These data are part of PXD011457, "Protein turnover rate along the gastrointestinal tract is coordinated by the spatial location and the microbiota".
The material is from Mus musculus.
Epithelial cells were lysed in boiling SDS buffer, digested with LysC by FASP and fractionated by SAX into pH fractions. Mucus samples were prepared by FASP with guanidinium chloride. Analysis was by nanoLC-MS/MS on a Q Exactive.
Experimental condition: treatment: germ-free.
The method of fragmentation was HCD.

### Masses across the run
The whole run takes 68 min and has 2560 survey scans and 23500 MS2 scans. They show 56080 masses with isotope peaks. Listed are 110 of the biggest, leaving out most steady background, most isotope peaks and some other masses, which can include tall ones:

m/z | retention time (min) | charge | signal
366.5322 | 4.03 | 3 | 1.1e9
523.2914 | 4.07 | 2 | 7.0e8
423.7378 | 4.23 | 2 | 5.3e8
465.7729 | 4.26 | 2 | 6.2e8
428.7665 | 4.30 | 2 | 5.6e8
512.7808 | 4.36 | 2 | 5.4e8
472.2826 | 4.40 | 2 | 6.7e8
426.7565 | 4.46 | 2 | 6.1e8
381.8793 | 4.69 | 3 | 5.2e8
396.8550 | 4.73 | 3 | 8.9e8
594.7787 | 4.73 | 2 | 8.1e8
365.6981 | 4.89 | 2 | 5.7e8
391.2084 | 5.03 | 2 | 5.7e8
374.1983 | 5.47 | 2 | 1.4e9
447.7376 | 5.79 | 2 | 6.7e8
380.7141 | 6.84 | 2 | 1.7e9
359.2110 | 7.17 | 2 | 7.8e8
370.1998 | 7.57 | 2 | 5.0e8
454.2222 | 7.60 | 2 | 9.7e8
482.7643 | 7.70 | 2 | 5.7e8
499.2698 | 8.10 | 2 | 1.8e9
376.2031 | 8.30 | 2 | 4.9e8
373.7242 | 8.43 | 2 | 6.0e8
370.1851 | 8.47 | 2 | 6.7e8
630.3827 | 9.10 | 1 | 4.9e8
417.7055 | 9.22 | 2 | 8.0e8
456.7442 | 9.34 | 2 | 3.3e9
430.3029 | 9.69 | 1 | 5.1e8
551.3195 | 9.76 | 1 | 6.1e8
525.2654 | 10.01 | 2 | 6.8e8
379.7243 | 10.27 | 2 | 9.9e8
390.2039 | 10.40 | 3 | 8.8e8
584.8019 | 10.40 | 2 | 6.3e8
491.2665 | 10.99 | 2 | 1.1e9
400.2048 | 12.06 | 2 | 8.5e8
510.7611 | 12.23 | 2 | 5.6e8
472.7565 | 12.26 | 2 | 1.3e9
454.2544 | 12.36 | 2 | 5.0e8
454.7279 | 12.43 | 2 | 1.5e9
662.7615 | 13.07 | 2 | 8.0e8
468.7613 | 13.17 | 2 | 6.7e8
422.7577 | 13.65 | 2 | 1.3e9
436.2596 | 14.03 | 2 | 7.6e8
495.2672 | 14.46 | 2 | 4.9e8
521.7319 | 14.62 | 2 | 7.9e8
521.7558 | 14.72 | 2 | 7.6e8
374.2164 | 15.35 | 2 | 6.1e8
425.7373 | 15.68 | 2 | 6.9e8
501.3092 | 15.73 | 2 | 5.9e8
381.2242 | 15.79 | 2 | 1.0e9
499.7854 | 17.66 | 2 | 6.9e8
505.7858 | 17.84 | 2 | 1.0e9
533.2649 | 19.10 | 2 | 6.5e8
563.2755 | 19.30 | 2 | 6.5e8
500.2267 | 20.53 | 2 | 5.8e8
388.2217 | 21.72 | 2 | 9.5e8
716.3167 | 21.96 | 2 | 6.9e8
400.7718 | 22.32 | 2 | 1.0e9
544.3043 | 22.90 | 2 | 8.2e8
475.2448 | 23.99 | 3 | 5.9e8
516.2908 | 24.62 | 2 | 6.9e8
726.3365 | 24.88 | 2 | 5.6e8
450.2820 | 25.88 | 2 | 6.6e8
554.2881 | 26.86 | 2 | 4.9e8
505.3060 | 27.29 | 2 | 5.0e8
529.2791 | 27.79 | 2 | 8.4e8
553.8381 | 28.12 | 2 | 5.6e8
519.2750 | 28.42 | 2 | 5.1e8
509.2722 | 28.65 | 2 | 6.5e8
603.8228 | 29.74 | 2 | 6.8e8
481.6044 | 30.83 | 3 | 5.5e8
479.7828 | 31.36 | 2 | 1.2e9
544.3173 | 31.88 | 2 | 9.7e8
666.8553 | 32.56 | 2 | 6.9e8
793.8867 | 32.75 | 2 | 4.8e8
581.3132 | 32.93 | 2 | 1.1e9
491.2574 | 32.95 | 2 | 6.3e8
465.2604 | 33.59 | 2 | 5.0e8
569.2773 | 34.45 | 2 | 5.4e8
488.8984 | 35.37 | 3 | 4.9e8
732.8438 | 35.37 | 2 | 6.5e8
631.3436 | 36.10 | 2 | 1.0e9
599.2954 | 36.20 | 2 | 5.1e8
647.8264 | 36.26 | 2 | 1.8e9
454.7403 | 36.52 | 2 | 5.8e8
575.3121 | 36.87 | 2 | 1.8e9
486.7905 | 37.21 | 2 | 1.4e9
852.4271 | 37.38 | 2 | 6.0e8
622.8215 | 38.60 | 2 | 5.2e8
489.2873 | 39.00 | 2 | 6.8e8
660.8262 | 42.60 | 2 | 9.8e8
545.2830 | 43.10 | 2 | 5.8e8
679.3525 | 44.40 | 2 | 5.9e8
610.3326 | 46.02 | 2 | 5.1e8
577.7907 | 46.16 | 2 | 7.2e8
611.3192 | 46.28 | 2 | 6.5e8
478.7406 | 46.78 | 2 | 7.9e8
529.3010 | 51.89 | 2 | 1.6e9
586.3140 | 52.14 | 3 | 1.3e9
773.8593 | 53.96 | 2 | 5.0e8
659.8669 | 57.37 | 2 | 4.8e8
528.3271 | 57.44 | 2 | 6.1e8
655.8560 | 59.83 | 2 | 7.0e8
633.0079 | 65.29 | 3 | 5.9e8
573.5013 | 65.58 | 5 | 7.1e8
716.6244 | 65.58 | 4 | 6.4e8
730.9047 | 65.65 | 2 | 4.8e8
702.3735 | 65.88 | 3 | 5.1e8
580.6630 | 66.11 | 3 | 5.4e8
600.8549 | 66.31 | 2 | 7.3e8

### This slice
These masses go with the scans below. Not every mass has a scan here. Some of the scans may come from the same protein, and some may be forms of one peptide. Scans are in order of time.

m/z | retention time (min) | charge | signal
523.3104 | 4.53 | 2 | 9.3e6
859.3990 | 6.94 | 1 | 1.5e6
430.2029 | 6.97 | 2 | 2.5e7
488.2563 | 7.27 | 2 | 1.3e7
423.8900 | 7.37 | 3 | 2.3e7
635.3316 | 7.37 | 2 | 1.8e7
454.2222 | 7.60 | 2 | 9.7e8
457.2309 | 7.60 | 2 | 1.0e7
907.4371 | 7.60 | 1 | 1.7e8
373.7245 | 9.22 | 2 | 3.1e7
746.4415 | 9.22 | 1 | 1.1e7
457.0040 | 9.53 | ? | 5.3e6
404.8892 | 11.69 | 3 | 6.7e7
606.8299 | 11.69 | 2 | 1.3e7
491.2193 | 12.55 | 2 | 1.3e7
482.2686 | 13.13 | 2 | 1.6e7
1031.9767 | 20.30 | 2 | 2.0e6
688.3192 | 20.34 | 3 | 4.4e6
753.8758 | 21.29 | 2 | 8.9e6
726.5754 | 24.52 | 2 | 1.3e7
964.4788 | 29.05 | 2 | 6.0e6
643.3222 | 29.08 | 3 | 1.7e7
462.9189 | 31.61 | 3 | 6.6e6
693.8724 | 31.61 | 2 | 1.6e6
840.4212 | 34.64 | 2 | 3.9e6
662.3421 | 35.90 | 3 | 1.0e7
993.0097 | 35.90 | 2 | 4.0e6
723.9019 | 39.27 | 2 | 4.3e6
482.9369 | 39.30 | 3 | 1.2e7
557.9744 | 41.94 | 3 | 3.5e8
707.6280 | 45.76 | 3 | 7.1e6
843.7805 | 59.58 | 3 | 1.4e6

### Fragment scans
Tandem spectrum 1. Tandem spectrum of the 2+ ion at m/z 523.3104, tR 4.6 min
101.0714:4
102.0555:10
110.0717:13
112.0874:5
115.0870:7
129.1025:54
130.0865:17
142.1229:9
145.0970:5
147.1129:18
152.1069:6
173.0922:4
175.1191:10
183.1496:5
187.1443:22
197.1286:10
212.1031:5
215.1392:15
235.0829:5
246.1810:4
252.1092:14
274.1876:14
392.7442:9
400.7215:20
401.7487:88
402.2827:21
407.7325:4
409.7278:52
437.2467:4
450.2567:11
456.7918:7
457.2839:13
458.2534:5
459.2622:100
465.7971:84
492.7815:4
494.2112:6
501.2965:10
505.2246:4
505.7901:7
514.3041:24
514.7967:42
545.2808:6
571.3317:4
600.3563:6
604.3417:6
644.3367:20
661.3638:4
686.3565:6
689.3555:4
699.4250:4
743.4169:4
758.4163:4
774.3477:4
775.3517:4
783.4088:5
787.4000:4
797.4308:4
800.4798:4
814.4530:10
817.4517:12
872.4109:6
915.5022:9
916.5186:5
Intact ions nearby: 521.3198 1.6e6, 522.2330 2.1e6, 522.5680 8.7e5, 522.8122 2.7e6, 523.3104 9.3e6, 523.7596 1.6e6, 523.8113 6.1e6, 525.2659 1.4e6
Rank 1: LTARSDRVK
ID confidence: good
Source protein: Coatomer subunit beta' (Copb2, O55029)
Identified fragments: y(1) (147.11) | y(2) (246.18) | y(3) (402.28) | y(5) (604.34) | b(2) (215.14) | b(6) (644.34) | b(7)^2 (400.72) | b(8)^2 (450.26) | y(1)-H2O (129.10) | y(1)-NH3 (130.09) | y(6)-NH3 (743.42) | y(7)-NH3 (814.45) | y(7)-NH3^2 (407.73) | y(8)-NH3 (915.50) | y(8)-NH3^2 (458.25) | b(2)-H2O (197.13) | b(7)-NH3 (783.41) | a(2) (187.14) | p-H2O^2 (514.30) | p-NH3^2 (514.80) | immonium R-NH3 (112.09)

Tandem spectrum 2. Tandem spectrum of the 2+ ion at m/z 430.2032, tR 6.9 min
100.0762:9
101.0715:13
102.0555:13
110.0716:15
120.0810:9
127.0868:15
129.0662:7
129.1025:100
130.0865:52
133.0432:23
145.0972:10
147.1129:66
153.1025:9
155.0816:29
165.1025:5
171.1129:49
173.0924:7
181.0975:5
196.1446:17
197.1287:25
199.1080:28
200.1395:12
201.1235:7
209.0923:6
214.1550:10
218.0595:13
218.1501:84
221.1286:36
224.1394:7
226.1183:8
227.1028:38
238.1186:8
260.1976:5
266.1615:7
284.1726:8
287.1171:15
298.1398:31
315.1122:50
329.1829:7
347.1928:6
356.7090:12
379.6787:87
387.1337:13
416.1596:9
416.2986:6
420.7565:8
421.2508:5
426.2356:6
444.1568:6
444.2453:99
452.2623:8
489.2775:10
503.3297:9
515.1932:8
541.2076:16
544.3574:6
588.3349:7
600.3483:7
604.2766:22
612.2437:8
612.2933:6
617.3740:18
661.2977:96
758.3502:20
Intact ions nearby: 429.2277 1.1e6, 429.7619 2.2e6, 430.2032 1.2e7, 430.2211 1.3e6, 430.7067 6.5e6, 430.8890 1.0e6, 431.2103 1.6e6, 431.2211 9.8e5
Rank 1: TPGC(+57.02)PEAK
ID confidence: firm
Source protein: Breast carcinoma-amplified sequence 1 homolog (Bcas1, Q80YN3)
Identified fragments: y(1) (147.11) | y(2) (218.15) | y(3) (347.19) | y(4) (444.25) | y(5) (604.28) | y(6) (661.30) | y(7) (758.35) | y(7)^2 (379.68) | b(2) (199.11) | b(4) (416.16) | y(1)-H2O (129.10) | y(1)-NH3 (130.09) | y(2)-H2O (200.14) | y(2)-NH3 (201.12) | y(3)-H2O (329.18) | y(4)-H2O (426.24) | b(2)-H2O (181.10) | b(3)-H2O (238.12) | a(2) (171.11) | int(PG-CO) (127.09) | int(PG) (155.08) | int(PE-H2O) (209.09) | int(GC(+57.02)) (218.06) | int(PE) (227.10) | int(PEA) (298.14) | int(PGC(+57.02)) (315.11) | int(C(+57.02)PE) (387.13) | int(GC(+57.02)PE) (444.16) | int(PGC(+57.02)PE) (541.21) | int(PGC(+57.02)PEA) (612.24) | immonium E (102.06) | immonium C(cam) (133.04)

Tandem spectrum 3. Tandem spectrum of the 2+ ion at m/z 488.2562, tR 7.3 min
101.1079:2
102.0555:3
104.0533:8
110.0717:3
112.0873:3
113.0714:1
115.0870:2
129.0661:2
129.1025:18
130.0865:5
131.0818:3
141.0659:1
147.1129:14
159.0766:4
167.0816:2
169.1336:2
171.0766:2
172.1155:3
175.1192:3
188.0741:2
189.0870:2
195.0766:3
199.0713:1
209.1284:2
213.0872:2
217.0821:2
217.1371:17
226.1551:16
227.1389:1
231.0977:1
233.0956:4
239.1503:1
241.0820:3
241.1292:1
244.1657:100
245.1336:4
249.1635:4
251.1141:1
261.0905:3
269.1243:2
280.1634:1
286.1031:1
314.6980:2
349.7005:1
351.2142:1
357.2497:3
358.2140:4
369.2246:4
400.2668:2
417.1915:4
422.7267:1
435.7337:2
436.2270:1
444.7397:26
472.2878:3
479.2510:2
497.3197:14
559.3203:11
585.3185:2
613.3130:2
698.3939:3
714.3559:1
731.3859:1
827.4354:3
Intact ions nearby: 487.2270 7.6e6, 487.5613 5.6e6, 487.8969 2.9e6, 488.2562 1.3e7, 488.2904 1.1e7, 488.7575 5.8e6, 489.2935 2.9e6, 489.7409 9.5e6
Rank 1: MERPVTRS
ID confidence: good
Source protein: Protein S100-A14 (S100a14, Q9D2Q8)
Identified fragments: y(5) (559.32) | y(5)^2 (280.16) | y(6)^2 (358.21) | b(2) (261.09) | b(3) (417.19) | b(5) (613.31) | b(6) (714.36) | b(7)^2 (435.73) | y(6)-NH3 (698.39) | y(6)-NH3^2 (349.70) | y(7)-NH3 (827.44) | a(2) (233.10) | a(5) (585.32) | p-H2O^2 (479.25) | immonium E (102.06) | immonium M (104.05) | immonium R-NH3 (112.09)

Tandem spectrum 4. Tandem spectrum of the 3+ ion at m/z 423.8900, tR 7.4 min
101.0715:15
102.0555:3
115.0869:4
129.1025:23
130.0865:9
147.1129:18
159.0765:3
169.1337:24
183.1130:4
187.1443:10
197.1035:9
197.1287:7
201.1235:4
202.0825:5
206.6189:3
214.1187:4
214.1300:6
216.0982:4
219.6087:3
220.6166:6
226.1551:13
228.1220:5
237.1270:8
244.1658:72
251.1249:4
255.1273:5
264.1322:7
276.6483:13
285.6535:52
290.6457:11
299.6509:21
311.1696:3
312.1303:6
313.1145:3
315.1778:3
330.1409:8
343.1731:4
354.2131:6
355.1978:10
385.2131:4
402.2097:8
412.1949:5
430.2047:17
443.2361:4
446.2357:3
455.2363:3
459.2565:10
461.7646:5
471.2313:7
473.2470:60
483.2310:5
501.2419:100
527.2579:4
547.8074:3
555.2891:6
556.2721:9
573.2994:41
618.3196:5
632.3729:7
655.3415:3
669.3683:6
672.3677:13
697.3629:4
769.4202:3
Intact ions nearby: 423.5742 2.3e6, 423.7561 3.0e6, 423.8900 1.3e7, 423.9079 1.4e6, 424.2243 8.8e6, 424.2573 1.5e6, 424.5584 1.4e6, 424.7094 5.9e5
Rank 1: GRESAPVNSQPK
ID confidence: firm
Source protein: Breast carcinoma-amplified sequence 1 homolog (Bcas1, Q80YN3)
Identified fragments: y(1) (147.11) | y(2) (244.17) | y(4) (459.26) | y(5) (573.30) | y(6) (672.37) | y(7) (769.42) | y(7)^2 (385.21) | b(2) (214.13) | b(3) (343.17) | b(4) (430.20) | b(5) (501.24) | b(5)^2 (251.12) | b(6)^2 (299.65) | b(7) (697.36) | y(1)-H2O (129.10) | y(1)-NH3 (130.09) | y(2)-H2O (226.16) | y(3)-H2O (354.21) | y(3)-NH3 (355.20) | y(5)-H2O (555.29) | y(5)-NH3 (556.27) | y(6)-NH3 (655.34) | b(2)-NH3 (197.10) | b(4)-H2O (412.19) | b(5)-H2O (483.23) | b(6)-H2O^2 (290.65) | a(3) (315.18) | a(4) (402.21) | a(5) (473.25) | a(7) (669.37) | int(SA) (159.08) | int(PV-CO) (169.13) | int(PV) (197.13) | int(NS) (202.08) | int(VN) (214.12) | int(SQ) (216.10) | int(PVN) (311.17) | int(NSQ-H2O) (312.13) | int(NSQ) (330.14) | immonium Q (101.07) | immonium E (102.06)

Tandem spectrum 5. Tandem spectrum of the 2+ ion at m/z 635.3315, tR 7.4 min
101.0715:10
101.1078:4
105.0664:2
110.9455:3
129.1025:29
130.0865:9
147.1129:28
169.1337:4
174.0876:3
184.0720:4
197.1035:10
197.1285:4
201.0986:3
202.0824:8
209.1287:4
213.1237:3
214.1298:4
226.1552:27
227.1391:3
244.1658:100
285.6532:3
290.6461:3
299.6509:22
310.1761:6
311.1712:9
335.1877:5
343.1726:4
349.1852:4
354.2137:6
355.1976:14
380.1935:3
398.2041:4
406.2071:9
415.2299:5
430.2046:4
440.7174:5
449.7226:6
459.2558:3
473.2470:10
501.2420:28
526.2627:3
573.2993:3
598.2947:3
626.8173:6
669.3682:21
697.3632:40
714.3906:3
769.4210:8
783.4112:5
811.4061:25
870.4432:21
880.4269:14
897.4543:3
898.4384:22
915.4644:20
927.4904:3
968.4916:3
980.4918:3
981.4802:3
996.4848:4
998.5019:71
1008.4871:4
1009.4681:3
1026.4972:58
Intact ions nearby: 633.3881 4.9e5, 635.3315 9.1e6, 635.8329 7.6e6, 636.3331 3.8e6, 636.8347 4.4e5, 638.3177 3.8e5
Same neutral mass as scan 4, in a different charge state and at about the same time. The peaks in common include scan 4's b(5), b(6)^2, b(7), y(1), y(2), y(4), y(5) and y(7).
Rank 1: GRESAPVNSQPK
ID confidence: firm
Source protein: Breast carcinoma-amplified sequence 1 homolog (Bcas1, Q80YN3)
Identified fragments: y(1) (147.11) | y(2) (244.17) | y(4) (459.26) | y(5) (573.30) | y(7) (769.42) | y(9) (927.49) | b(2) (214.13) | b(3) (343.17) | b(4) (430.20) | b(5) (501.24) | b(6) (598.29) | b(6)^2 (299.65) | b(7) (697.36) | b(7)^2 (349.19) | b(8) (811.41) | b(8)^2 (406.21) | b(9) (898.44) | b(9)^2 (449.72) | b(10) (1026.50) | y(1)-H2O (129.10) | y(1)-NH3 (130.09) | y(2)-H2O (226.16) | y(2)-NH3 (227.14) | y(3)-H2O (354.21) | y(3)-NH3 (355.20) | b(2)-NH3 (197.10) | b(6)-H2O^2 (290.65) | b(9)-H2O (880.43) | b(9)-H2O^2 (440.72) | b(10)-H2O (1008.49) | b(10)-NH3 (1009.47) | a(5) (473.25) | a(7) (669.37) | a(8) (783.41) | a(9) (870.44) | a(10) (998.50) | p-NH3^2 (626.82) | int(PV-CO) (169.13) | int(NS-CO) (174.09) | int(NS-H2O) (184.07) | int(PV) (197.13) | int(NS) (202.08) | int(PVN) (311.17) | int(PVNS) (398.20) | int(PVNSQ) (526.26) | immonium Q (101.07) | immonium K (101.11)

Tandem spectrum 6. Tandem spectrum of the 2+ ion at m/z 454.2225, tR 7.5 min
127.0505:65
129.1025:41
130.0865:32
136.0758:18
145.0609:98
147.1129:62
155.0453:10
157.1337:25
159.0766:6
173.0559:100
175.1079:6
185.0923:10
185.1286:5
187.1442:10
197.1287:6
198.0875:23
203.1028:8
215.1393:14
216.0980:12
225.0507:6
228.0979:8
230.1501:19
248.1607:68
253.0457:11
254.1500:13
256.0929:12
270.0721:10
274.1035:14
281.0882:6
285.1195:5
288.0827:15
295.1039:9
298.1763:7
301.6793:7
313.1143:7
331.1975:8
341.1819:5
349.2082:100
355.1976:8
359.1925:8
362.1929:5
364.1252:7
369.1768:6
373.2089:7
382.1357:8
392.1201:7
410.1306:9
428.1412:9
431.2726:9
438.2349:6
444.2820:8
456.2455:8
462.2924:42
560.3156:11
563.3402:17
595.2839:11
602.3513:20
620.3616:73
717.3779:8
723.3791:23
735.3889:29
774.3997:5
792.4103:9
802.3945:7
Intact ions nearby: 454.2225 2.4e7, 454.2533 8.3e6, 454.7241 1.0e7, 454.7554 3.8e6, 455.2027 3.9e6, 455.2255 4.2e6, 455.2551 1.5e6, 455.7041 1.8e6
Rank 1: DGDGTITTK
ID confidence: firm
Source protein: Calmodulin-1 (Calm1, P0DP26)
Identified fragments: y(1) (147.11) | y(2) (248.16) | y(3) (349.21) | y(4) (462.29) | y(5) (563.34) | y(6) (620.36) | y(7) (735.39) | y(8) (792.41) | b(2) (173.06) | b(3) (288.08) | y(1)-H2O (129.10) | y(1)-NH3 (130.09) | y(2)-H2O (230.15) | y(3)-H2O (331.20) | y(4)-H2O (444.28) | y(6)-H2O (602.35) | y(6)-H2O^2 (301.68) | y(7)-H2O (717.38) | y(7)-H2O^2 (359.19) | y(8)-H2O (774.40) | b(2)-H2O (155.05) | b(3)-H2O (270.07) | b(5)-H2O (428.14) | a(2) (145.06) | int(GT) (159.08) | int(TT-CO) (175.11) | int(TT-H2O) (185.09) | int(TI-CO) (187.14) | int(TI-H2O) (197.13) | int(TT) (203.10) | int(TI) (215.14) | int(DGT-H2O) (256.09) | int(DGT) (274.10) | int(GTIT) (373.21)

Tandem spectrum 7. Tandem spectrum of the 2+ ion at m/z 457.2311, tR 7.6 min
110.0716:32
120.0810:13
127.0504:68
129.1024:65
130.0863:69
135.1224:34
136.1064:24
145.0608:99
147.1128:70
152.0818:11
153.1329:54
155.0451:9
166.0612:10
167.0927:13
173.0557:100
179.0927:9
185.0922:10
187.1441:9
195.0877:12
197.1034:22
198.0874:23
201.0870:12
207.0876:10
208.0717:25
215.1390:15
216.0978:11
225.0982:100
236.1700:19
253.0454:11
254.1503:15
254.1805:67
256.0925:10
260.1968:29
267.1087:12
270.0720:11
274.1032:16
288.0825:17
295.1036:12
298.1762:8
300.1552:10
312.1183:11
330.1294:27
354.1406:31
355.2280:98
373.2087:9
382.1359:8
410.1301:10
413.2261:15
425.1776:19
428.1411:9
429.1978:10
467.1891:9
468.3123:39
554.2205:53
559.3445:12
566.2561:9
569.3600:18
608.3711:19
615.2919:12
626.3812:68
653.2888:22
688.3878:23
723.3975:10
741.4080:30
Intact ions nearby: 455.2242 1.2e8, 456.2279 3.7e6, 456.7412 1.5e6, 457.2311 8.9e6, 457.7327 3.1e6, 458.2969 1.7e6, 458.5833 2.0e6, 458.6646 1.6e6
Against scan 6, this peptide measures about 6.02 Da heavier. Shared peaks include that scan's b(2) and b(3). Shifted by that mass: that scan's y(1) to 153.13, y(2) to 254.18, y(3) to 355.23, y(4) to 468.31, y(5) to 569.36.
Rank 1: DGDGTITTK(+6.02)
ID confidence: firm
Source protein: Calmodulin-1 (Calm1, P0DP26)
Identified fragments: y(1) (153.13) | y(2) (254.18) | y(3) (355.23) | y(4) (468.31) | y(5) (569.36) | y(6) (626.38) | y(7) (741.41) | b(2) (173.06) | b(3) (288.08) | y(1)-H2O (135.12) | y(1)-NH3 (136.11) | y(2)-H2O (236.17) | y(6)-H2O (608.37) | y(7)-H2O (723.40) | b(2)-H2O (155.05) | b(3)-H2O (270.07) | b(5)-H2O (428.14) | a(2) (145.06) | int(DGT-H2O) (256.09) | int(DGT) (274.10) | int(GTIT) (373.21)

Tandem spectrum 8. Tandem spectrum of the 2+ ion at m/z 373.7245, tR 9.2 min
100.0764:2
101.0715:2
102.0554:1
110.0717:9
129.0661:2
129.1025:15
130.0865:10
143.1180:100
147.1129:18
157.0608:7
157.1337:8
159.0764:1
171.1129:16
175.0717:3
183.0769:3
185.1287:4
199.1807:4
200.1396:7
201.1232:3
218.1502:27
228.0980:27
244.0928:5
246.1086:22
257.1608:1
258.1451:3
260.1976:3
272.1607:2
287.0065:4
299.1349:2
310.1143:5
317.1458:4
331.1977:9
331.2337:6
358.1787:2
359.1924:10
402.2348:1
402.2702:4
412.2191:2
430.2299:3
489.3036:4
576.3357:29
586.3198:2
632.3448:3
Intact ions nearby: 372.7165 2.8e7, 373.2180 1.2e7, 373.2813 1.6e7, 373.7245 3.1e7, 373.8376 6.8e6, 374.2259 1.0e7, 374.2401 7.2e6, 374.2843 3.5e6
Rank 1: AVSSAIAK
ID confidence: firm
Source protein: Talin-1 (Tln1, P26039)
Identified fragments: y(1) (147.11) | y(2) (218.15) | y(3) (331.23) | y(4) (402.27) | y(5) (489.30) | y(6) (576.34) | b(2) (171.11) | b(3) (258.15) | y(1)-H2O (129.10) | y(1)-NH3 (130.09) | y(2)-H2O (200.14) | y(2)-NH3 (201.12) | a(2) (143.12) | int(SS-H2O) (157.06) | int(AI-CO) (157.13) | int(SA) (159.08) | int(SS) (175.07) | int(AI) (185.13) | int(SSA-H2O) (228.10) | int(SSA) (246.11) | int(SAI) (272.16) | int(SSAI) (359.19)

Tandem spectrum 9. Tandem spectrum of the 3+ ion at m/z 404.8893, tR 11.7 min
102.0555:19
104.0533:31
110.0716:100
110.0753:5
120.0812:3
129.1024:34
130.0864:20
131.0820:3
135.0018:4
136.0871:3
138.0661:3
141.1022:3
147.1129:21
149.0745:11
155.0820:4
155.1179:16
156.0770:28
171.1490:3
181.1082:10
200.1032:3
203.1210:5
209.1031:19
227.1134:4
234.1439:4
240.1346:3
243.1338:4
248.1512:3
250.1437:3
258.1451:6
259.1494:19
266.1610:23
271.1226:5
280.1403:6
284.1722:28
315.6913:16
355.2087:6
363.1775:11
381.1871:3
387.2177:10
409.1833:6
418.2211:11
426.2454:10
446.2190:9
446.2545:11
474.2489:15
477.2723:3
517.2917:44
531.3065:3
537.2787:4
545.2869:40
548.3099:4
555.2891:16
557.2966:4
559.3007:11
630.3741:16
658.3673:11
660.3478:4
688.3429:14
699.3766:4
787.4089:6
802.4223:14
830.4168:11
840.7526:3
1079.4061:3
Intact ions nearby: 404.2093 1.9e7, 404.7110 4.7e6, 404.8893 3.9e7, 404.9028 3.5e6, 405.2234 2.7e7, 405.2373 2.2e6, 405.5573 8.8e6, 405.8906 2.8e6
Rank 1: VMRSALEAAHK
ID confidence: firm
Source protein: Alcohol dehydrogenase class-3 (Adh5, P28474)
Identified fragments: y(1) (147.11) | y(2) (284.17) | y(3) (355.21) | y(4) (426.25) | y(5) (555.29) | y(10)^2 (557.30) | b(3) (387.22) | b(4) (474.25) | b(5) (545.29) | b(6) (658.37) | b(7) (787.41) | y(1)-H2O (129.10) | y(1)-NH3 (130.09) | y(2)-H2O (266.16) | y(5)-H2O (537.28) | a(2) (203.12) | a(4) (446.25) | a(5) (517.29) | a(6) (630.37) | int(AH-CO) (181.11) | int(AH) (209.10) | int(LE) (243.13) | int(AAH) (280.14) | int(EAAH) (409.18) | int(MRSA) (446.22) | immonium E (102.06) | immonium M (104.05) | immonium H (110.07)

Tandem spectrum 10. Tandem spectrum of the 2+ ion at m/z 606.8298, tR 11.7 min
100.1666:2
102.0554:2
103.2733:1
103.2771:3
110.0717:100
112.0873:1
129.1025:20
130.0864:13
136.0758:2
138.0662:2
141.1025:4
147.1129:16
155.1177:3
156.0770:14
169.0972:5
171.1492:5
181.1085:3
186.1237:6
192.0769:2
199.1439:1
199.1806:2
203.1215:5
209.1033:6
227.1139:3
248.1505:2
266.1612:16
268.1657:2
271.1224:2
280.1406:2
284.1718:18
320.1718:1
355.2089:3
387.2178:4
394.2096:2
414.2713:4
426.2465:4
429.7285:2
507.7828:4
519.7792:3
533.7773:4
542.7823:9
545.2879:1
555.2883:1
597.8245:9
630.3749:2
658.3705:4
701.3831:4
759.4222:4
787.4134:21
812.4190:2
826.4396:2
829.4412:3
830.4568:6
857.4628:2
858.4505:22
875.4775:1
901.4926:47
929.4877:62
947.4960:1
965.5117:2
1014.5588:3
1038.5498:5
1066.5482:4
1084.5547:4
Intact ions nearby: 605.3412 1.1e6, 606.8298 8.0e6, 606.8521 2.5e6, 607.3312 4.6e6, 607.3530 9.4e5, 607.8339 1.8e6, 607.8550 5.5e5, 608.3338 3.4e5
The same neutral mass as scan 9, in a different charge state and at about the same time. Recurring here: scan 9's b(5), b(6), b(7), y(1), y(2), y(3), y(4) and y(5).
Rank 1: VMRSALEAAHK
ID confidence: firm
Source protein: Alcohol dehydrogenase class-3 (Adh5, P28474)
Identified fragments: y(1) (147.11) | y(2) (284.17) | y(3) (355.21) | y(4) (426.25) | y(5) (555.29) | y(8) (826.44) | b(3) (387.22) | b(5) (545.29) | b(6) (658.37) | b(7) (787.41) | b(7)^2 (394.21) | b(8) (858.45) | b(8)^2 (429.73) | b(9) (929.49) | b(10) (1066.55) | b(10)^2 (533.78) | y(1)-H2O (129.10) | y(1)-NH3 (130.09) | y(2)-H2O (266.16) | y(9)-NH3 (965.51) | a(2) (203.12) | a(6) (630.37) | a(7) (759.42) | a(8) (830.46) | a(9) (901.49) | a(10) (1038.55) | p-H2O^2 (597.82) | int(AH-CO) (181.11) | int(AH) (209.10) | int(AAH) (280.14) | immonium E (102.06) | immonium H (110.07) | immonium R-NH3 (112.09)

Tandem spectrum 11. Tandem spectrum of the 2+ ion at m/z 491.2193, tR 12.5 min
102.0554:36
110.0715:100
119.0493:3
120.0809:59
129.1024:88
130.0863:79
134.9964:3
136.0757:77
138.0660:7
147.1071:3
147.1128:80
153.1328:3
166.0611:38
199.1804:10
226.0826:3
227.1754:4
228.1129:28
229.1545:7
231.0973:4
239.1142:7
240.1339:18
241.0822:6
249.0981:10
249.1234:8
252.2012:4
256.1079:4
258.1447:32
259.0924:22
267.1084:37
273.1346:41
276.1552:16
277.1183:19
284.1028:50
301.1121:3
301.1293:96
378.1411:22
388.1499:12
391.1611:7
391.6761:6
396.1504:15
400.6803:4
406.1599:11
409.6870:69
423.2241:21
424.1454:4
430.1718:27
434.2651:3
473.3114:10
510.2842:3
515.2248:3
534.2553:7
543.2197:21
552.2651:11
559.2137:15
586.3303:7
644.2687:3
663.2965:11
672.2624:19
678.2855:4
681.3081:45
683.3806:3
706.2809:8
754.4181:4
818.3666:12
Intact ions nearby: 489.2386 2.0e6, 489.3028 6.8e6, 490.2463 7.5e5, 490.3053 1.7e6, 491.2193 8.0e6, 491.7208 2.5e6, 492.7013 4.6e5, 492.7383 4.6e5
Rank 1: YHEEFEK
ID confidence: firm
Source protein: LIM and SH3 domain protein 1 (Lasp1, Q61792)
Identified fragments: y(1) (147.11) | y(2) (276.16) | y(3) (423.22) | y(4) (552.27) | y(5) (681.31) | y(6) (818.37) | y(6)^2 (409.69) | b(2) (301.13) | b(3) (430.17) | b(4) (559.21) | b(5) (706.28) | y(1)-H2O (129.10) | y(1)-NH3 (130.09) | y(2)-H2O (258.14) | y(4)-H2O (534.26) | y(5)-H2O (663.30) | y(6)-H2O^2 (400.68) | a(2) (273.13) | a(5) (678.29) | int(EE-CO) (231.10) | int(HE-CO) (239.11) | int(EE-H2O) (241.08) | int(HE-H2O) (249.10) | int(EF-CO) (249.12) | int(EE) (259.09) | int(HE) (267.11) | int(EF) (277.12) | int(HEE-H2O) (378.14) | int(EEF-H2O) (388.15) | int(HEE) (396.15) | int(EEF) (406.16) | int(HEEF) (543.22) | immonium E (102.06) | immonium H (110.07) | immonium F (120.08) | immonium Y (136.08)

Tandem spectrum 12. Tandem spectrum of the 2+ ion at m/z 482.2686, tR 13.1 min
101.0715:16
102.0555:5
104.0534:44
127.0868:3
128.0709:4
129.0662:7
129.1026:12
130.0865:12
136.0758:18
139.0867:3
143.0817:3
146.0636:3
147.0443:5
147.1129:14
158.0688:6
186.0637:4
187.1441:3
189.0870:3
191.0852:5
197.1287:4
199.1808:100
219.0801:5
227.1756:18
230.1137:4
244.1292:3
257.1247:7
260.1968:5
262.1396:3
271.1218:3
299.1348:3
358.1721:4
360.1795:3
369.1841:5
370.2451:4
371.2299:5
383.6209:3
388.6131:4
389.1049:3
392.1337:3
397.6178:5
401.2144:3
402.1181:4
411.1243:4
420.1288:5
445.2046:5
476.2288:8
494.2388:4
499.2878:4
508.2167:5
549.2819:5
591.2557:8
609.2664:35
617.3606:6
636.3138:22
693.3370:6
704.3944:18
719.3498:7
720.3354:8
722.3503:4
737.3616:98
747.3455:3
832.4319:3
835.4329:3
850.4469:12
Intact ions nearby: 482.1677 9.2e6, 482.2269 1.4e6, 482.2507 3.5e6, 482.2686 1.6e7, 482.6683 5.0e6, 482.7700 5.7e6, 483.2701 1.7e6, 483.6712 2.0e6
Rank 1: LITSMRDK
ID confidence: firm
Source protein: Talin-1 (Tln1, P26039)
Identified fragments: y(1) (147.11) | y(2) (262.14) | y(4) (549.28) | y(5) (636.31) | y(6) (737.36) | y(6)^2 (369.18) | y(7) (850.45) | b(2) (227.18) | y(1)-H2O (129.10) | y(1)-NH3 (130.09) | y(2)-H2O (244.13) | y(3)-NH3 (401.21) | y(6)-H2O (719.35) | y(6)-NH3 (720.34) | y(6)-H2O^2 (360.18) | y(7)-H2O (832.43) | a(2) (199.18) | int(TS) (189.09) | int(SM-CO) (191.09) | int(SM) (219.08) | int(TSMR) (476.23) | immonium M (104.05)

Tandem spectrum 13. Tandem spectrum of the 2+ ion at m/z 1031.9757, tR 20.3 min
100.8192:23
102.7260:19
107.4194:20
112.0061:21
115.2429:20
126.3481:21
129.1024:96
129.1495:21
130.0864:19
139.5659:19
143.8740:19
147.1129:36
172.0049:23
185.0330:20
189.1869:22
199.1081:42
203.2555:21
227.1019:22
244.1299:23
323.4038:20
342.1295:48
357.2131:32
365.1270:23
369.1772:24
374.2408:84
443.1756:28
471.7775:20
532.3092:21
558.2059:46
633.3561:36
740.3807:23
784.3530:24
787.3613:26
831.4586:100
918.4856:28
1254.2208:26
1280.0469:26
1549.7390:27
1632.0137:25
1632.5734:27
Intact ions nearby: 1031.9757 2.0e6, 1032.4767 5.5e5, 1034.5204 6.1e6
Rank 1: KDPEDTDTENSPTTSANLK
ID confidence: good
Source protein: a variant or close relative of Breast carcinoma-amplified sequence 1 homolog (Bcas1, Q80YN3)
Identified fragments: y(1) (147.11) | y(3) (374.24) | y(5) (532.31) | y(6) (633.36) | y(8) (831.46) | y(9) (918.49) | b(2) (244.13) | y(1)-H2O (129.10) | y(1)-NH3 (130.09) | y(3)-NH3 (357.21) | b(2)-NH3 (227.10) | int(DPE) (342.13) | int(PEDT) (443.18) | int(PEDTD) (558.21)

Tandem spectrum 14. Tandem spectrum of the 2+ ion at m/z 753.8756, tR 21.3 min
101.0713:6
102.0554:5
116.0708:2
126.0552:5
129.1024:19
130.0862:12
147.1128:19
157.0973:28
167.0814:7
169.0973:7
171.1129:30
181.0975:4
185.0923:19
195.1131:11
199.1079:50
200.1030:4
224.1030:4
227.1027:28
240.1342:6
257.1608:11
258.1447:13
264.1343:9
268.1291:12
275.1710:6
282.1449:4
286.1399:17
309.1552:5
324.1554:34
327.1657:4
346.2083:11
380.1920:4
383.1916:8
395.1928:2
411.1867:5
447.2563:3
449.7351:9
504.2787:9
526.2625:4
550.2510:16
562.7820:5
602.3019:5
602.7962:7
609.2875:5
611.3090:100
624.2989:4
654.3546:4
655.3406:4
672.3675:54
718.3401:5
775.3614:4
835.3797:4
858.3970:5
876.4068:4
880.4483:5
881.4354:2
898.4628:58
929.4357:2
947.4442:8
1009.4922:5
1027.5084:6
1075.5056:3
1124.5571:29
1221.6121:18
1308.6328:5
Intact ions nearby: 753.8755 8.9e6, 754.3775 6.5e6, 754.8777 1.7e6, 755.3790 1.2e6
Rank 1: TPSPPEPEPAGTAQK
ID confidence: firm
Source protein: Breast carcinoma-amplified sequence 1 homolog (Bcas1, Q80YN3)
Identified fragments: y(1) (147.11) | y(2) (275.17) | y(3) (346.21) | y(4) (447.26) | y(5) (504.28) | y(7) (672.37) | y(9) (898.46) | y(9)^2 (449.74) | y(10) (1027.51) | y(11) (1124.56) | y(11)^2 (562.78) | y(12) (1221.61) | y(12)^2 (611.31) | y(13) (1308.63) | b(2) (199.11) | b(3) (286.14) | b(4) (383.19) | b(6) (609.29) | b(8) (835.38) | y(1)-H2O (129.10) | y(1)-NH3 (130.09) | y(2)-H2O (257.16) | y(7)-H2O (654.35) | y(7)-NH3 (655.34) | y(9)-H2O (880.45) | y(9)-NH3 (881.44) | y(10)-H2O (1009.49) | y(12)-H2O^2 (602.30) | y(12)-NH3^2 (602.80) | b(2)-H2O (181.10) | b(3)-H2O (268.13) | a(2) (171.11) | a(3) (258.14) | int(PS-CO) (157.10) | int(PS-H2O) (167.08) | int(PA) (169.10) | int(PS) (185.09) | int(PP) (195.11) | int(AQ) (200.10) | int(PE) (227.10) | int(PSP-H2O) (264.13) | int(PSP) (282.14) | int(PPE) (324.16) | int(PAGT) (327.17) | int(PEPA) (395.19) | int(SPPE) (411.19) | int(PAGTAQ) (526.26) | int(PPEPE) (550.25) | immonium Q (101.07) | immonium E (102.06)

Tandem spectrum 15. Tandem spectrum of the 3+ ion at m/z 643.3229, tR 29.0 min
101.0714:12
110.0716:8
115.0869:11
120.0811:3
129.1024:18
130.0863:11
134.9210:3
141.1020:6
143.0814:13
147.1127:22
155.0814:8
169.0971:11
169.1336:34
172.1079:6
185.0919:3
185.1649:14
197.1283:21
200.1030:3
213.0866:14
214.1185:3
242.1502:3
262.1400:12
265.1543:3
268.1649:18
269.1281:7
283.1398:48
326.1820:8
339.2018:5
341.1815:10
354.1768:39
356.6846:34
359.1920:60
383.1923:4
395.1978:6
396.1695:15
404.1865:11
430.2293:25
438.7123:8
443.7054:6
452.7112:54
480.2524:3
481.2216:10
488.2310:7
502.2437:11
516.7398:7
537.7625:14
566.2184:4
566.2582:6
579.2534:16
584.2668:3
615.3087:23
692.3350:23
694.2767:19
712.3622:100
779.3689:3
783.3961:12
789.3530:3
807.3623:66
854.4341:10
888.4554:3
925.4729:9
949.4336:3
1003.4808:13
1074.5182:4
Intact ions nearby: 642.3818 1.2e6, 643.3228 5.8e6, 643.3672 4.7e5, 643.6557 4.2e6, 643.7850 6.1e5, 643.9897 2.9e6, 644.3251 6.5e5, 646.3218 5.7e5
Rank 1: DPSEHGALPVAAAPGQAPDK
ID confidence: firm
Source protein: Breast carcinoma-amplified sequence 1 homolog (Bcas1, Q80YN3)
Identified fragments: y(1) (147.11) | y(2) (262.14) | y(3) (359.19) | y(4) (430.23) | y(6) (615.31) | y(7) (712.36) | y(7)^2 (356.68) | y(8) (783.40) | y(9) (854.43) | y(10) (925.47) | b(2) (213.09) | b(5) (566.22) | b(7) (694.28) | b(8) (807.36) | b(8)^2 (404.19) | b(9)^2 (452.71) | b(10) (1003.48) | b(10)^2 (502.24) | b(11) (1074.52) | b(11)^2 (537.76) | y(1)-H2O (129.10) | y(1)-NH3 (130.09) | y(3)-H2O (341.18) | b(8)-H2O (789.35) | b(9)-H2O^2 (443.71) | a(2) (185.09) | a(8) (779.37) | int(AA-CO) (115.09) | int(AP-CO) (141.10) | int(AA) (143.08) | int(PG) (155.08) | int(AP) (169.10) | int(PV-CO) (169.13) | int(QA-CO) (172.11) | int(PV) (197.13) | int(QA) (200.10) | int(AAA) (214.12) | int(GAL) (242.15) | int(PVA) (268.16) | int(PGQ) (283.14) | int(GALP) (339.20) | int(APGQ) (354.18) | int(PGQAPD) (566.26) | int(PSEHGA) (579.25) | immonium Q (101.07) | immonium H (110.07)

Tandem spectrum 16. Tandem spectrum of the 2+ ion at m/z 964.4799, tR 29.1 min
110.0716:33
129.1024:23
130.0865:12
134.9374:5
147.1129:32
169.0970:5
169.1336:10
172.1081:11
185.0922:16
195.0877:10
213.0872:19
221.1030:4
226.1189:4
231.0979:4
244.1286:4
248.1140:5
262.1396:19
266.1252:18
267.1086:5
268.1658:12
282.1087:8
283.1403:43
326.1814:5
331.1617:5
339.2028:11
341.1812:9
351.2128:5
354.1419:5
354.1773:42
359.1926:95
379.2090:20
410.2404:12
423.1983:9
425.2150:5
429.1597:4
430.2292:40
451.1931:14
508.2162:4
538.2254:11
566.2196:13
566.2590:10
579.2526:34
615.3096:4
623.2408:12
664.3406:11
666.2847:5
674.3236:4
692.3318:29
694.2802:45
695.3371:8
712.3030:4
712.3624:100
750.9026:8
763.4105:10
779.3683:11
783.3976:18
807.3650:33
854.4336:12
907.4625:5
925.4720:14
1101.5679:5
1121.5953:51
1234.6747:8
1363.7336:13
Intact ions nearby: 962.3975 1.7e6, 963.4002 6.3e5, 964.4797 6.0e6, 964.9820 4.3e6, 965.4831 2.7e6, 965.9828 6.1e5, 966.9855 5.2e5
The same neutral mass as scan 15, at another charge and at about the same time. The peaks in common include that scan's y(2), y(3), y(4), y(6), y(7), y(8), y(9) and y(10).
Rank 1: DPSEHGALPVAAAPGQAPDK
ID confidence: firm
Source protein: Breast carcinoma-amplified sequence 1 homolog (Bcas1, Q80YN3)
Identified fragments: y(1) (147.11) | y(2) (262.14) | y(3) (359.19) | y(4) (430.23) | y(6) (615.31) | y(7) (712.36) | y(8) (783.40) | y(9) (854.43) | y(10) (925.47) | y(12) (1121.60) | y(13) (1234.67) | b(2) (213.09) | b(4) (429.16) | b(5) (566.22) | b(6) (623.24) | b(7) (694.28) | b(8) (807.37) | y(1)-H2O (129.10) | y(1)-NH3 (130.09) | y(2)-H2O (244.13) | y(3)-H2O (341.18) | y(7)-NH3 (695.34) | y(10)-H2O (907.46) | b(3)-H2O (282.11) | a(2) (185.09) | a(5) (538.23) | a(7) (666.28) | a(8) (779.37) | int(AP) (169.10) | int(HG) (195.09) | int(APG) (226.12) | int(HGA) (266.13) | int(EH) (267.11) | int(PVA) (268.17) | int(PGQ) (283.14) | int(GALP) (339.20) | int(SEH) (354.14) | int(APGQ) (354.18) | int(HGAL) (379.21) | int(PVAAA) (410.24) | int(PSEH) (451.19) | int(PSEHG) (508.22) | int(PGQAPD) (566.26) | int(PSEHGA) (579.25) | immonium H (110.07)

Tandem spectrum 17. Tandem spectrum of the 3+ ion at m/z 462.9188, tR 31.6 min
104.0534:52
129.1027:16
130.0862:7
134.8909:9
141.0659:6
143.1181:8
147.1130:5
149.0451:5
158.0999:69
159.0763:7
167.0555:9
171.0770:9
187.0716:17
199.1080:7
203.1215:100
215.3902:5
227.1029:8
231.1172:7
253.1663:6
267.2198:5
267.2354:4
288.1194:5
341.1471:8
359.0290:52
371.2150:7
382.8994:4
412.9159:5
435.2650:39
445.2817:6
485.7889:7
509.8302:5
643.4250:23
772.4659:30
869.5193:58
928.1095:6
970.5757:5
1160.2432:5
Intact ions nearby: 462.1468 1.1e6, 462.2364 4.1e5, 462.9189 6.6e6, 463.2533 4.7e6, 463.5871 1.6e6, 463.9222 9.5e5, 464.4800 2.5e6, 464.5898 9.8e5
Rank 1: MVADTPENLRLK
ID confidence: firm
Source protein: LIM and SH3 domain protein 1 (Lasp1, Q61792)
Identified fragments: y(1) (147.11) | y(5) (643.43) | y(6) (772.47) | y(7) (869.52) | y(7)^2 (435.27) | y(8) (970.58) | y(8)^2 (485.79) | b(2) (231.12) | y(1)-H2O (129.10) | y(1)-NH3 (130.09) | a(2) (203.12) | int(AD-CO) (159.08) | int(AD) (187.07) | int(TP) (199.11) | int(PE) (227.10) | int(ADT) (288.12) | int(PEN) (341.15) | immonium M (104.05)

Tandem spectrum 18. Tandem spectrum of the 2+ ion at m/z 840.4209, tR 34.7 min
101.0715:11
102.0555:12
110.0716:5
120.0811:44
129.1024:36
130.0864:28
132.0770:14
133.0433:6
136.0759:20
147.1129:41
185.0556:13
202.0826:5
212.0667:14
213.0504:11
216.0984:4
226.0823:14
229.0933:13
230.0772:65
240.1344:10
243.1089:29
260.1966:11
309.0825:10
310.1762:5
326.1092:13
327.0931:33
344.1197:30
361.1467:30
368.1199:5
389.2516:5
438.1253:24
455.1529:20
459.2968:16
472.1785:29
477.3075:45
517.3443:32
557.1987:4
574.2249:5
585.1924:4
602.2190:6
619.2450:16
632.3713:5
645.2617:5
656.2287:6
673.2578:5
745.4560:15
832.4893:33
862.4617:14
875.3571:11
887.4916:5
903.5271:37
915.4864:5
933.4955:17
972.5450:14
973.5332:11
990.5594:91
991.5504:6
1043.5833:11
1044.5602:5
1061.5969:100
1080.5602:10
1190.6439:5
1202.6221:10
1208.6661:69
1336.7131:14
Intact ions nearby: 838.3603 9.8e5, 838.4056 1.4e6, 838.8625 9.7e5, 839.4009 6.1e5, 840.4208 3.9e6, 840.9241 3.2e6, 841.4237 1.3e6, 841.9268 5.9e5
Rank 1: DNNQFASASLDRTIK
ID confidence: firm
Source protein: Coatomer subunit beta' (Copb2, O55029)
Identified fragments: y(1) (147.11) | y(2) (260.20) | y(4) (517.34) | y(5) (632.37) | y(6) (745.46) | y(7) (832.49) | y(8) (903.53) | y(9) (990.56) | y(10) (1061.60) | y(11) (1208.67) | y(12) (1336.71) | b(2) (230.08) | b(3) (344.12) | b(4) (472.18) | b(5) (619.25) | y(1)-H2O (129.10) | y(1)-NH3 (130.09) | y(9)-H2O (972.55) | y(9)-NH3 (973.53) | y(10)-H2O (1043.58) | y(10)-NH3 (1044.56) | y(11)-H2O (1190.64) | b(2)-H2O (212.07) | b(2)-NH3 (213.05) | b(3)-H2O (326.11) | b(3)-NH3 (327.09) | b(4)-NH3 (455.15) | b(5)-NH3 (602.22) | b(6)-NH3 (673.26) | a(2) (202.08) | int(NN) (229.09) | int(NQ) (243.11) | immonium Q (101.07) | immonium F (120.08)

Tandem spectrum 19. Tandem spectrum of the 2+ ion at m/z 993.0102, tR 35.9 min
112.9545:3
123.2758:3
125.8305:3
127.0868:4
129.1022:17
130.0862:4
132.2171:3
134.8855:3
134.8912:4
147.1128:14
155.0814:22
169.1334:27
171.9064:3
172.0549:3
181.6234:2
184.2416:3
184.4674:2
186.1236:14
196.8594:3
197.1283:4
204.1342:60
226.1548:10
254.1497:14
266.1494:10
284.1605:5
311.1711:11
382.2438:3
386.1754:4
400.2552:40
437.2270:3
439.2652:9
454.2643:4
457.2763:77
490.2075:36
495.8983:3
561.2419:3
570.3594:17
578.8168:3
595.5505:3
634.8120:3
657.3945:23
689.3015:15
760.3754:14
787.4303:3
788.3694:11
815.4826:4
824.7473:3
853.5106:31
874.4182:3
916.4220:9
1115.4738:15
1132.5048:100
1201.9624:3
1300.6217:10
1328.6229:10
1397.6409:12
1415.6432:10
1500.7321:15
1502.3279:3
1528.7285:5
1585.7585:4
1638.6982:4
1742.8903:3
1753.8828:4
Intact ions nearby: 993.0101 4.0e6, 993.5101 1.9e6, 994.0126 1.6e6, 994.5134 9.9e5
Rank 1: RMSDAQVQTDPVSIGPVGK
ID confidence: firm
Source protein: Breast carcinoma-amplified sequence 1 homolog (Bcas1, Q80YN3)
Identified fragments: y(1) (147.11) | y(2) (204.13) | y(4) (400.26) | y(5) (457.28) | y(6) (570.36) | y(7) (657.39) | y(9) (853.51) | b(4) (490.21) | b(5) (561.24) | b(6) (689.30) | b(7) (788.37) | b(8) (916.42) | b(10) (1132.50) | b(12) (1328.62) | b(13) (1415.64) | b(14) (1528.73) | b(15) (1585.76) | y(1)-H2O (129.10) | y(1)-NH3 (130.09) | y(2)-H2O (186.12) | y(4)-H2O (382.24) | b(10)-NH3 (1115.47) | b(13)-H2O (1397.64) | a(7) (760.38) | a(12) (1300.62) | int(GP-CO) (127.09) | int(GP) (155.08) | int(PV-CO) (169.13) | int(PV) (197.13) | int(GPV) (254.15) | int(PVS-H2O) (266.15) | int(PVS) (284.16) | int(GPVG) (311.17) | int(PVSIG) (454.26)

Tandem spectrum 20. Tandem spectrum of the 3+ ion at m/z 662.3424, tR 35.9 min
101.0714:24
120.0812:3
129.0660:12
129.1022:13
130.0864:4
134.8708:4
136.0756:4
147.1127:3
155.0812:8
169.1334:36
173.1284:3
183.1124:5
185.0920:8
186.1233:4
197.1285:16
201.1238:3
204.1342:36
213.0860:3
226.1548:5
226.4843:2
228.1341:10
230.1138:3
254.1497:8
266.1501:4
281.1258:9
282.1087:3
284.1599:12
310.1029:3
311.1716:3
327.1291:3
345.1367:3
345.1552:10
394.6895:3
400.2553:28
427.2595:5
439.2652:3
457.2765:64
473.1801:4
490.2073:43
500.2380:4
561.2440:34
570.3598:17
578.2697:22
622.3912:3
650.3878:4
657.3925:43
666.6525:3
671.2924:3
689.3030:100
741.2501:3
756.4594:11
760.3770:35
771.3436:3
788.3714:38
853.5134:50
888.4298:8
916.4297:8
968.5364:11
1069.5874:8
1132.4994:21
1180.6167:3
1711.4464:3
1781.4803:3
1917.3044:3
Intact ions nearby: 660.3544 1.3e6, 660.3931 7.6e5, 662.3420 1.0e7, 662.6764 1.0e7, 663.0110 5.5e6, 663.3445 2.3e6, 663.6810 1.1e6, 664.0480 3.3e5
Same neutral mass as scan 19, at another charge and at about the same time. Recurring here: that scan's b(10), y(1), y(2), y(4), y(5), y(6), y(7) and y(9).
Rank 1: RMSDAQVQTDPVSIGPVGK
ID confidence: firm
Source protein: Breast carcinoma-amplified sequence 1 homolog (Bcas1, Q80YN3)
Identified fragments: y(1) (147.11) | y(2) (204.13) | y(4) (400.26) | y(5) (457.28) | y(6) (570.36) | y(7) (657.39) | y(8) (756.46) | y(9) (853.51) | y(9)^2 (427.26) | y(10) (968.54) | y(11) (1069.59) | b(4) (490.21) | b(5) (561.24) | b(5)^2 (281.13) | b(6) (689.30) | b(6)^2 (345.16) | b(7) (788.37) | b(7)^2 (394.69) | b(8) (916.43) | b(10) (1132.50) | y(1)-H2O (129.10) | y(1)-NH3 (130.09) | y(2)-H2O (186.12) | y(12)-NH3 (1180.62) | b(4)-NH3 (473.18) | b(6)-H2O (671.29) | b(7)-NH3 (771.34) | b(9)-H2O^2 (500.24) | a(7) (760.38) | a(8) (888.43) | int(GP) (155.08) | int(PV-CO) (169.13) | int(SI-CO) (173.13) | int(SI-H2O) (183.11) | int(DP-CO) (185.09) | int(PV) (197.13) | int(SI) (201.12) | int(DP) (213.09) | int(QV) (228.13) | int(QT) (230.11) | int(GPV) (254.15) | int(PVS-H2O) (266.15) | int(PVS) (284.16) | int(GPVG) (311.17) | immonium Q (101.07)

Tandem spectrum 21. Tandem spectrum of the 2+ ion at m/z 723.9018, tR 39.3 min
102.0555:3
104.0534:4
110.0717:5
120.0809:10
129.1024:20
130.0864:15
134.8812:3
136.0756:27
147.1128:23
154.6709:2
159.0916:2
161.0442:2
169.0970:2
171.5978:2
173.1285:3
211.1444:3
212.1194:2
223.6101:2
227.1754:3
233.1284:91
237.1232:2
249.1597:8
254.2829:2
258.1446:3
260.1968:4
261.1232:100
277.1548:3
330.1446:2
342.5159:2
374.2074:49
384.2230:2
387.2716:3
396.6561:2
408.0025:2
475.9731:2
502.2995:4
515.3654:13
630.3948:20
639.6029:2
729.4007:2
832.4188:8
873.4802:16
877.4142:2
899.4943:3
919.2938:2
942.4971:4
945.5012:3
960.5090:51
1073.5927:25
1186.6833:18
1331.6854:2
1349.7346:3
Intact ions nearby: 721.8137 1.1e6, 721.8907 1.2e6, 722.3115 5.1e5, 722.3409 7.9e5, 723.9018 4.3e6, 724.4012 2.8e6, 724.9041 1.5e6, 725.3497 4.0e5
Rank 1: PYLISGADDRLVK
ID confidence: firm
Source protein: Coatomer subunit beta' (Copb2, O55029)
Identified fragments: y(1) (147.11) | y(4) (515.37) | y(5) (630.39) | y(8) (873.48) | y(9) (960.51) | y(10) (1073.59) | y(11) (1186.68) | y(12) (1349.73) | b(2) (261.12) | b(3) (374.21) | y(1)-H2O (129.10) | y(1)-NH3 (130.09) | y(9)-H2O (942.50) | a(2) (233.13) | int(LI) (227.18) | int(YL-CO) (249.16) | int(ISG) (258.14) | int(YL) (277.15) | immonium Y (136.08)

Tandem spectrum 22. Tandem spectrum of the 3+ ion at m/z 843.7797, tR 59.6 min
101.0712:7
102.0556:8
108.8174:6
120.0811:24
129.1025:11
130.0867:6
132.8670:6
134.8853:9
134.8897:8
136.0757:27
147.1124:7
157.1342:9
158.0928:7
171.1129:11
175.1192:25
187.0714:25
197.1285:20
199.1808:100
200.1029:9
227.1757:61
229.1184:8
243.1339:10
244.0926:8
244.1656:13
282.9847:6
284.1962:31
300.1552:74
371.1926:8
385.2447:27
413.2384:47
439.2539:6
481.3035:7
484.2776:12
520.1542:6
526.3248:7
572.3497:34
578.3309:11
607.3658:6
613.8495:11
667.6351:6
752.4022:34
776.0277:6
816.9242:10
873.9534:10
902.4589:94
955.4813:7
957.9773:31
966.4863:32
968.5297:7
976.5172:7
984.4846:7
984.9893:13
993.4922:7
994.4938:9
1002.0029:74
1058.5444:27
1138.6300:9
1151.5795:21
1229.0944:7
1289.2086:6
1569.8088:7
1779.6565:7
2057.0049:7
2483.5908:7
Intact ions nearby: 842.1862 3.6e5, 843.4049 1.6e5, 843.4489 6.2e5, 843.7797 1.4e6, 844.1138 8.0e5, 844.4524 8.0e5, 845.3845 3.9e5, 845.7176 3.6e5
Rank 1: LLGEIAQGNENYAGIAARDVAGGLR isolated at M+1
ID confidence: firm
Source protein: Talin-1 (Tln1, P26039)
Identified fragments: y(1) (175.12) | y(6) (572.35) | y(12)^2 (578.33) | y(13)^2 (613.85) | y(15)^2 (752.40) | y(16)^2 (816.92) | y(17)^2 (873.95) | y(18)^2 (902.46) | y(19)^2 (966.49) | y(20)^2 (1002.00) | y(21)^2 (1058.54) | y(23)^2 (1151.58) | b(2) (227.18) | b(3) (284.20) | b(4) (413.24) | b(5) (526.32) | y(1)-NH3 (158.09) | y(10)-NH3 (968.53) | y(10)-H2O^2 (484.28) | y(12)-NH3 (1138.63) | y(19)-NH3^2 (957.98) | y(20)-NH3^2 (993.49) | a(2) (199.18) | a(4) (385.24) | int(LG) (171.11) | int(GE) (187.07) | int(AQ) (200.10) | int(EI) (243.13) | int(NE) (244.09) | int(LGE) (300.16) | int(GEIA) (371.19) | immonium Q (101.07) | immonium E (102.06) | immonium Y (136.08)

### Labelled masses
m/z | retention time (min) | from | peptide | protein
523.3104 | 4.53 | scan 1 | LTARSDRVK | Copb2
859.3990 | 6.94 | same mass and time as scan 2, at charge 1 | TPGC(+57.02)PEAK | Bcas1
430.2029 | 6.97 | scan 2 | TPGC(+57.02)PEAK | Bcas1
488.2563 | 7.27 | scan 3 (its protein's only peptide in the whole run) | MERPVTRS | S100a14 (rests on one peptide)
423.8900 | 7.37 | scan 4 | GRESAPVNSQPK | Bcas1
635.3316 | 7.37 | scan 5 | GRESAPVNSQPK | Bcas1
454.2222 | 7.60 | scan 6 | DGDGTITTK | Calm1
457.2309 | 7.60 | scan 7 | DGDGTITTK(+6.02) | Calm1
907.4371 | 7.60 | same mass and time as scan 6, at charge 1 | DGDGTITTK | Calm1
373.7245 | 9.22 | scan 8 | AVSSAIAK | Tln1
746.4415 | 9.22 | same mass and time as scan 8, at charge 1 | AVSSAIAK | Tln1
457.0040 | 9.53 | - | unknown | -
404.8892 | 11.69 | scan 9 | VMRSALEAAHK | Adh5
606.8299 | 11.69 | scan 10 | VMRSALEAAHK | Adh5
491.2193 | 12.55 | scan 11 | YHEEFEK | Lasp1
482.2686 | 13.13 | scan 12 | LITSMRDK | Tln1
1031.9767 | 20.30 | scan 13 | KDPEDTDTENSPTTSANLK | a variant or close relative of Bcas1
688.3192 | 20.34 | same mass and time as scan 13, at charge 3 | KDPEDTDTENSPTTSANLK | a variant or close relative of Bcas1
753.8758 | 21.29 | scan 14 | TPSPPEPEPAGTAQK | Bcas1
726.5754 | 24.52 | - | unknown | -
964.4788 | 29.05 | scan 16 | DPSEHGALPVAAAPGQAPDK | Bcas1
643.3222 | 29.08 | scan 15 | DPSEHGALPVAAAPGQAPDK | Bcas1
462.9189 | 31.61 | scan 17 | MVADTPENLRLK | Lasp1
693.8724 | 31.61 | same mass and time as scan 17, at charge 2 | MVADTPENLRLK | Lasp1
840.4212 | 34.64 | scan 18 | DNNQFASASLDRTIK | Copb2
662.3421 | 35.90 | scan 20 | RMSDAQVQTDPVSIGPVGK | Bcas1
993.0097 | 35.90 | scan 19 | RMSDAQVQTDPVSIGPVGK | Bcas1
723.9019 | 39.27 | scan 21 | PYLISGADDRLVK | Copb2
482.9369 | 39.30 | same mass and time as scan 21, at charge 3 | PYLISGADDRLVK | Copb2
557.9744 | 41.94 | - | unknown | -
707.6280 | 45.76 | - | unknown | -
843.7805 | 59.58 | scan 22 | LLGEIAQGNENYAGIAARDVAGGLR isolated at M+1 | Tln1

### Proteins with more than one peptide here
- Scans 1, 18 and 21: 3 peptides of Coatomer subunit beta' (Copb2, O55029). These scans cover residues 11-19, 154-168 and 200-212 of its 905 residues.
- Scans 2, 4, 5, 13, 14, 15, 16, 19 and 20: 6 peptides of Breast carcinoma-amplified sequence 1 homolog (Bcas1, Q80YN3) or of its close relatives.
- Scans 8, 12 and 22: 3 peptides of Talin-1 (Tln1, P26039). These scans cover residues 1097-1129 and 1647-1654 of its 2541 residues.
- Scans 11 and 17: 2 peptides of LIM and SH3 domain protein 1 (Lasp1, Q61792). These scans cover residues 64-75 and 122-128 of its 263 residues.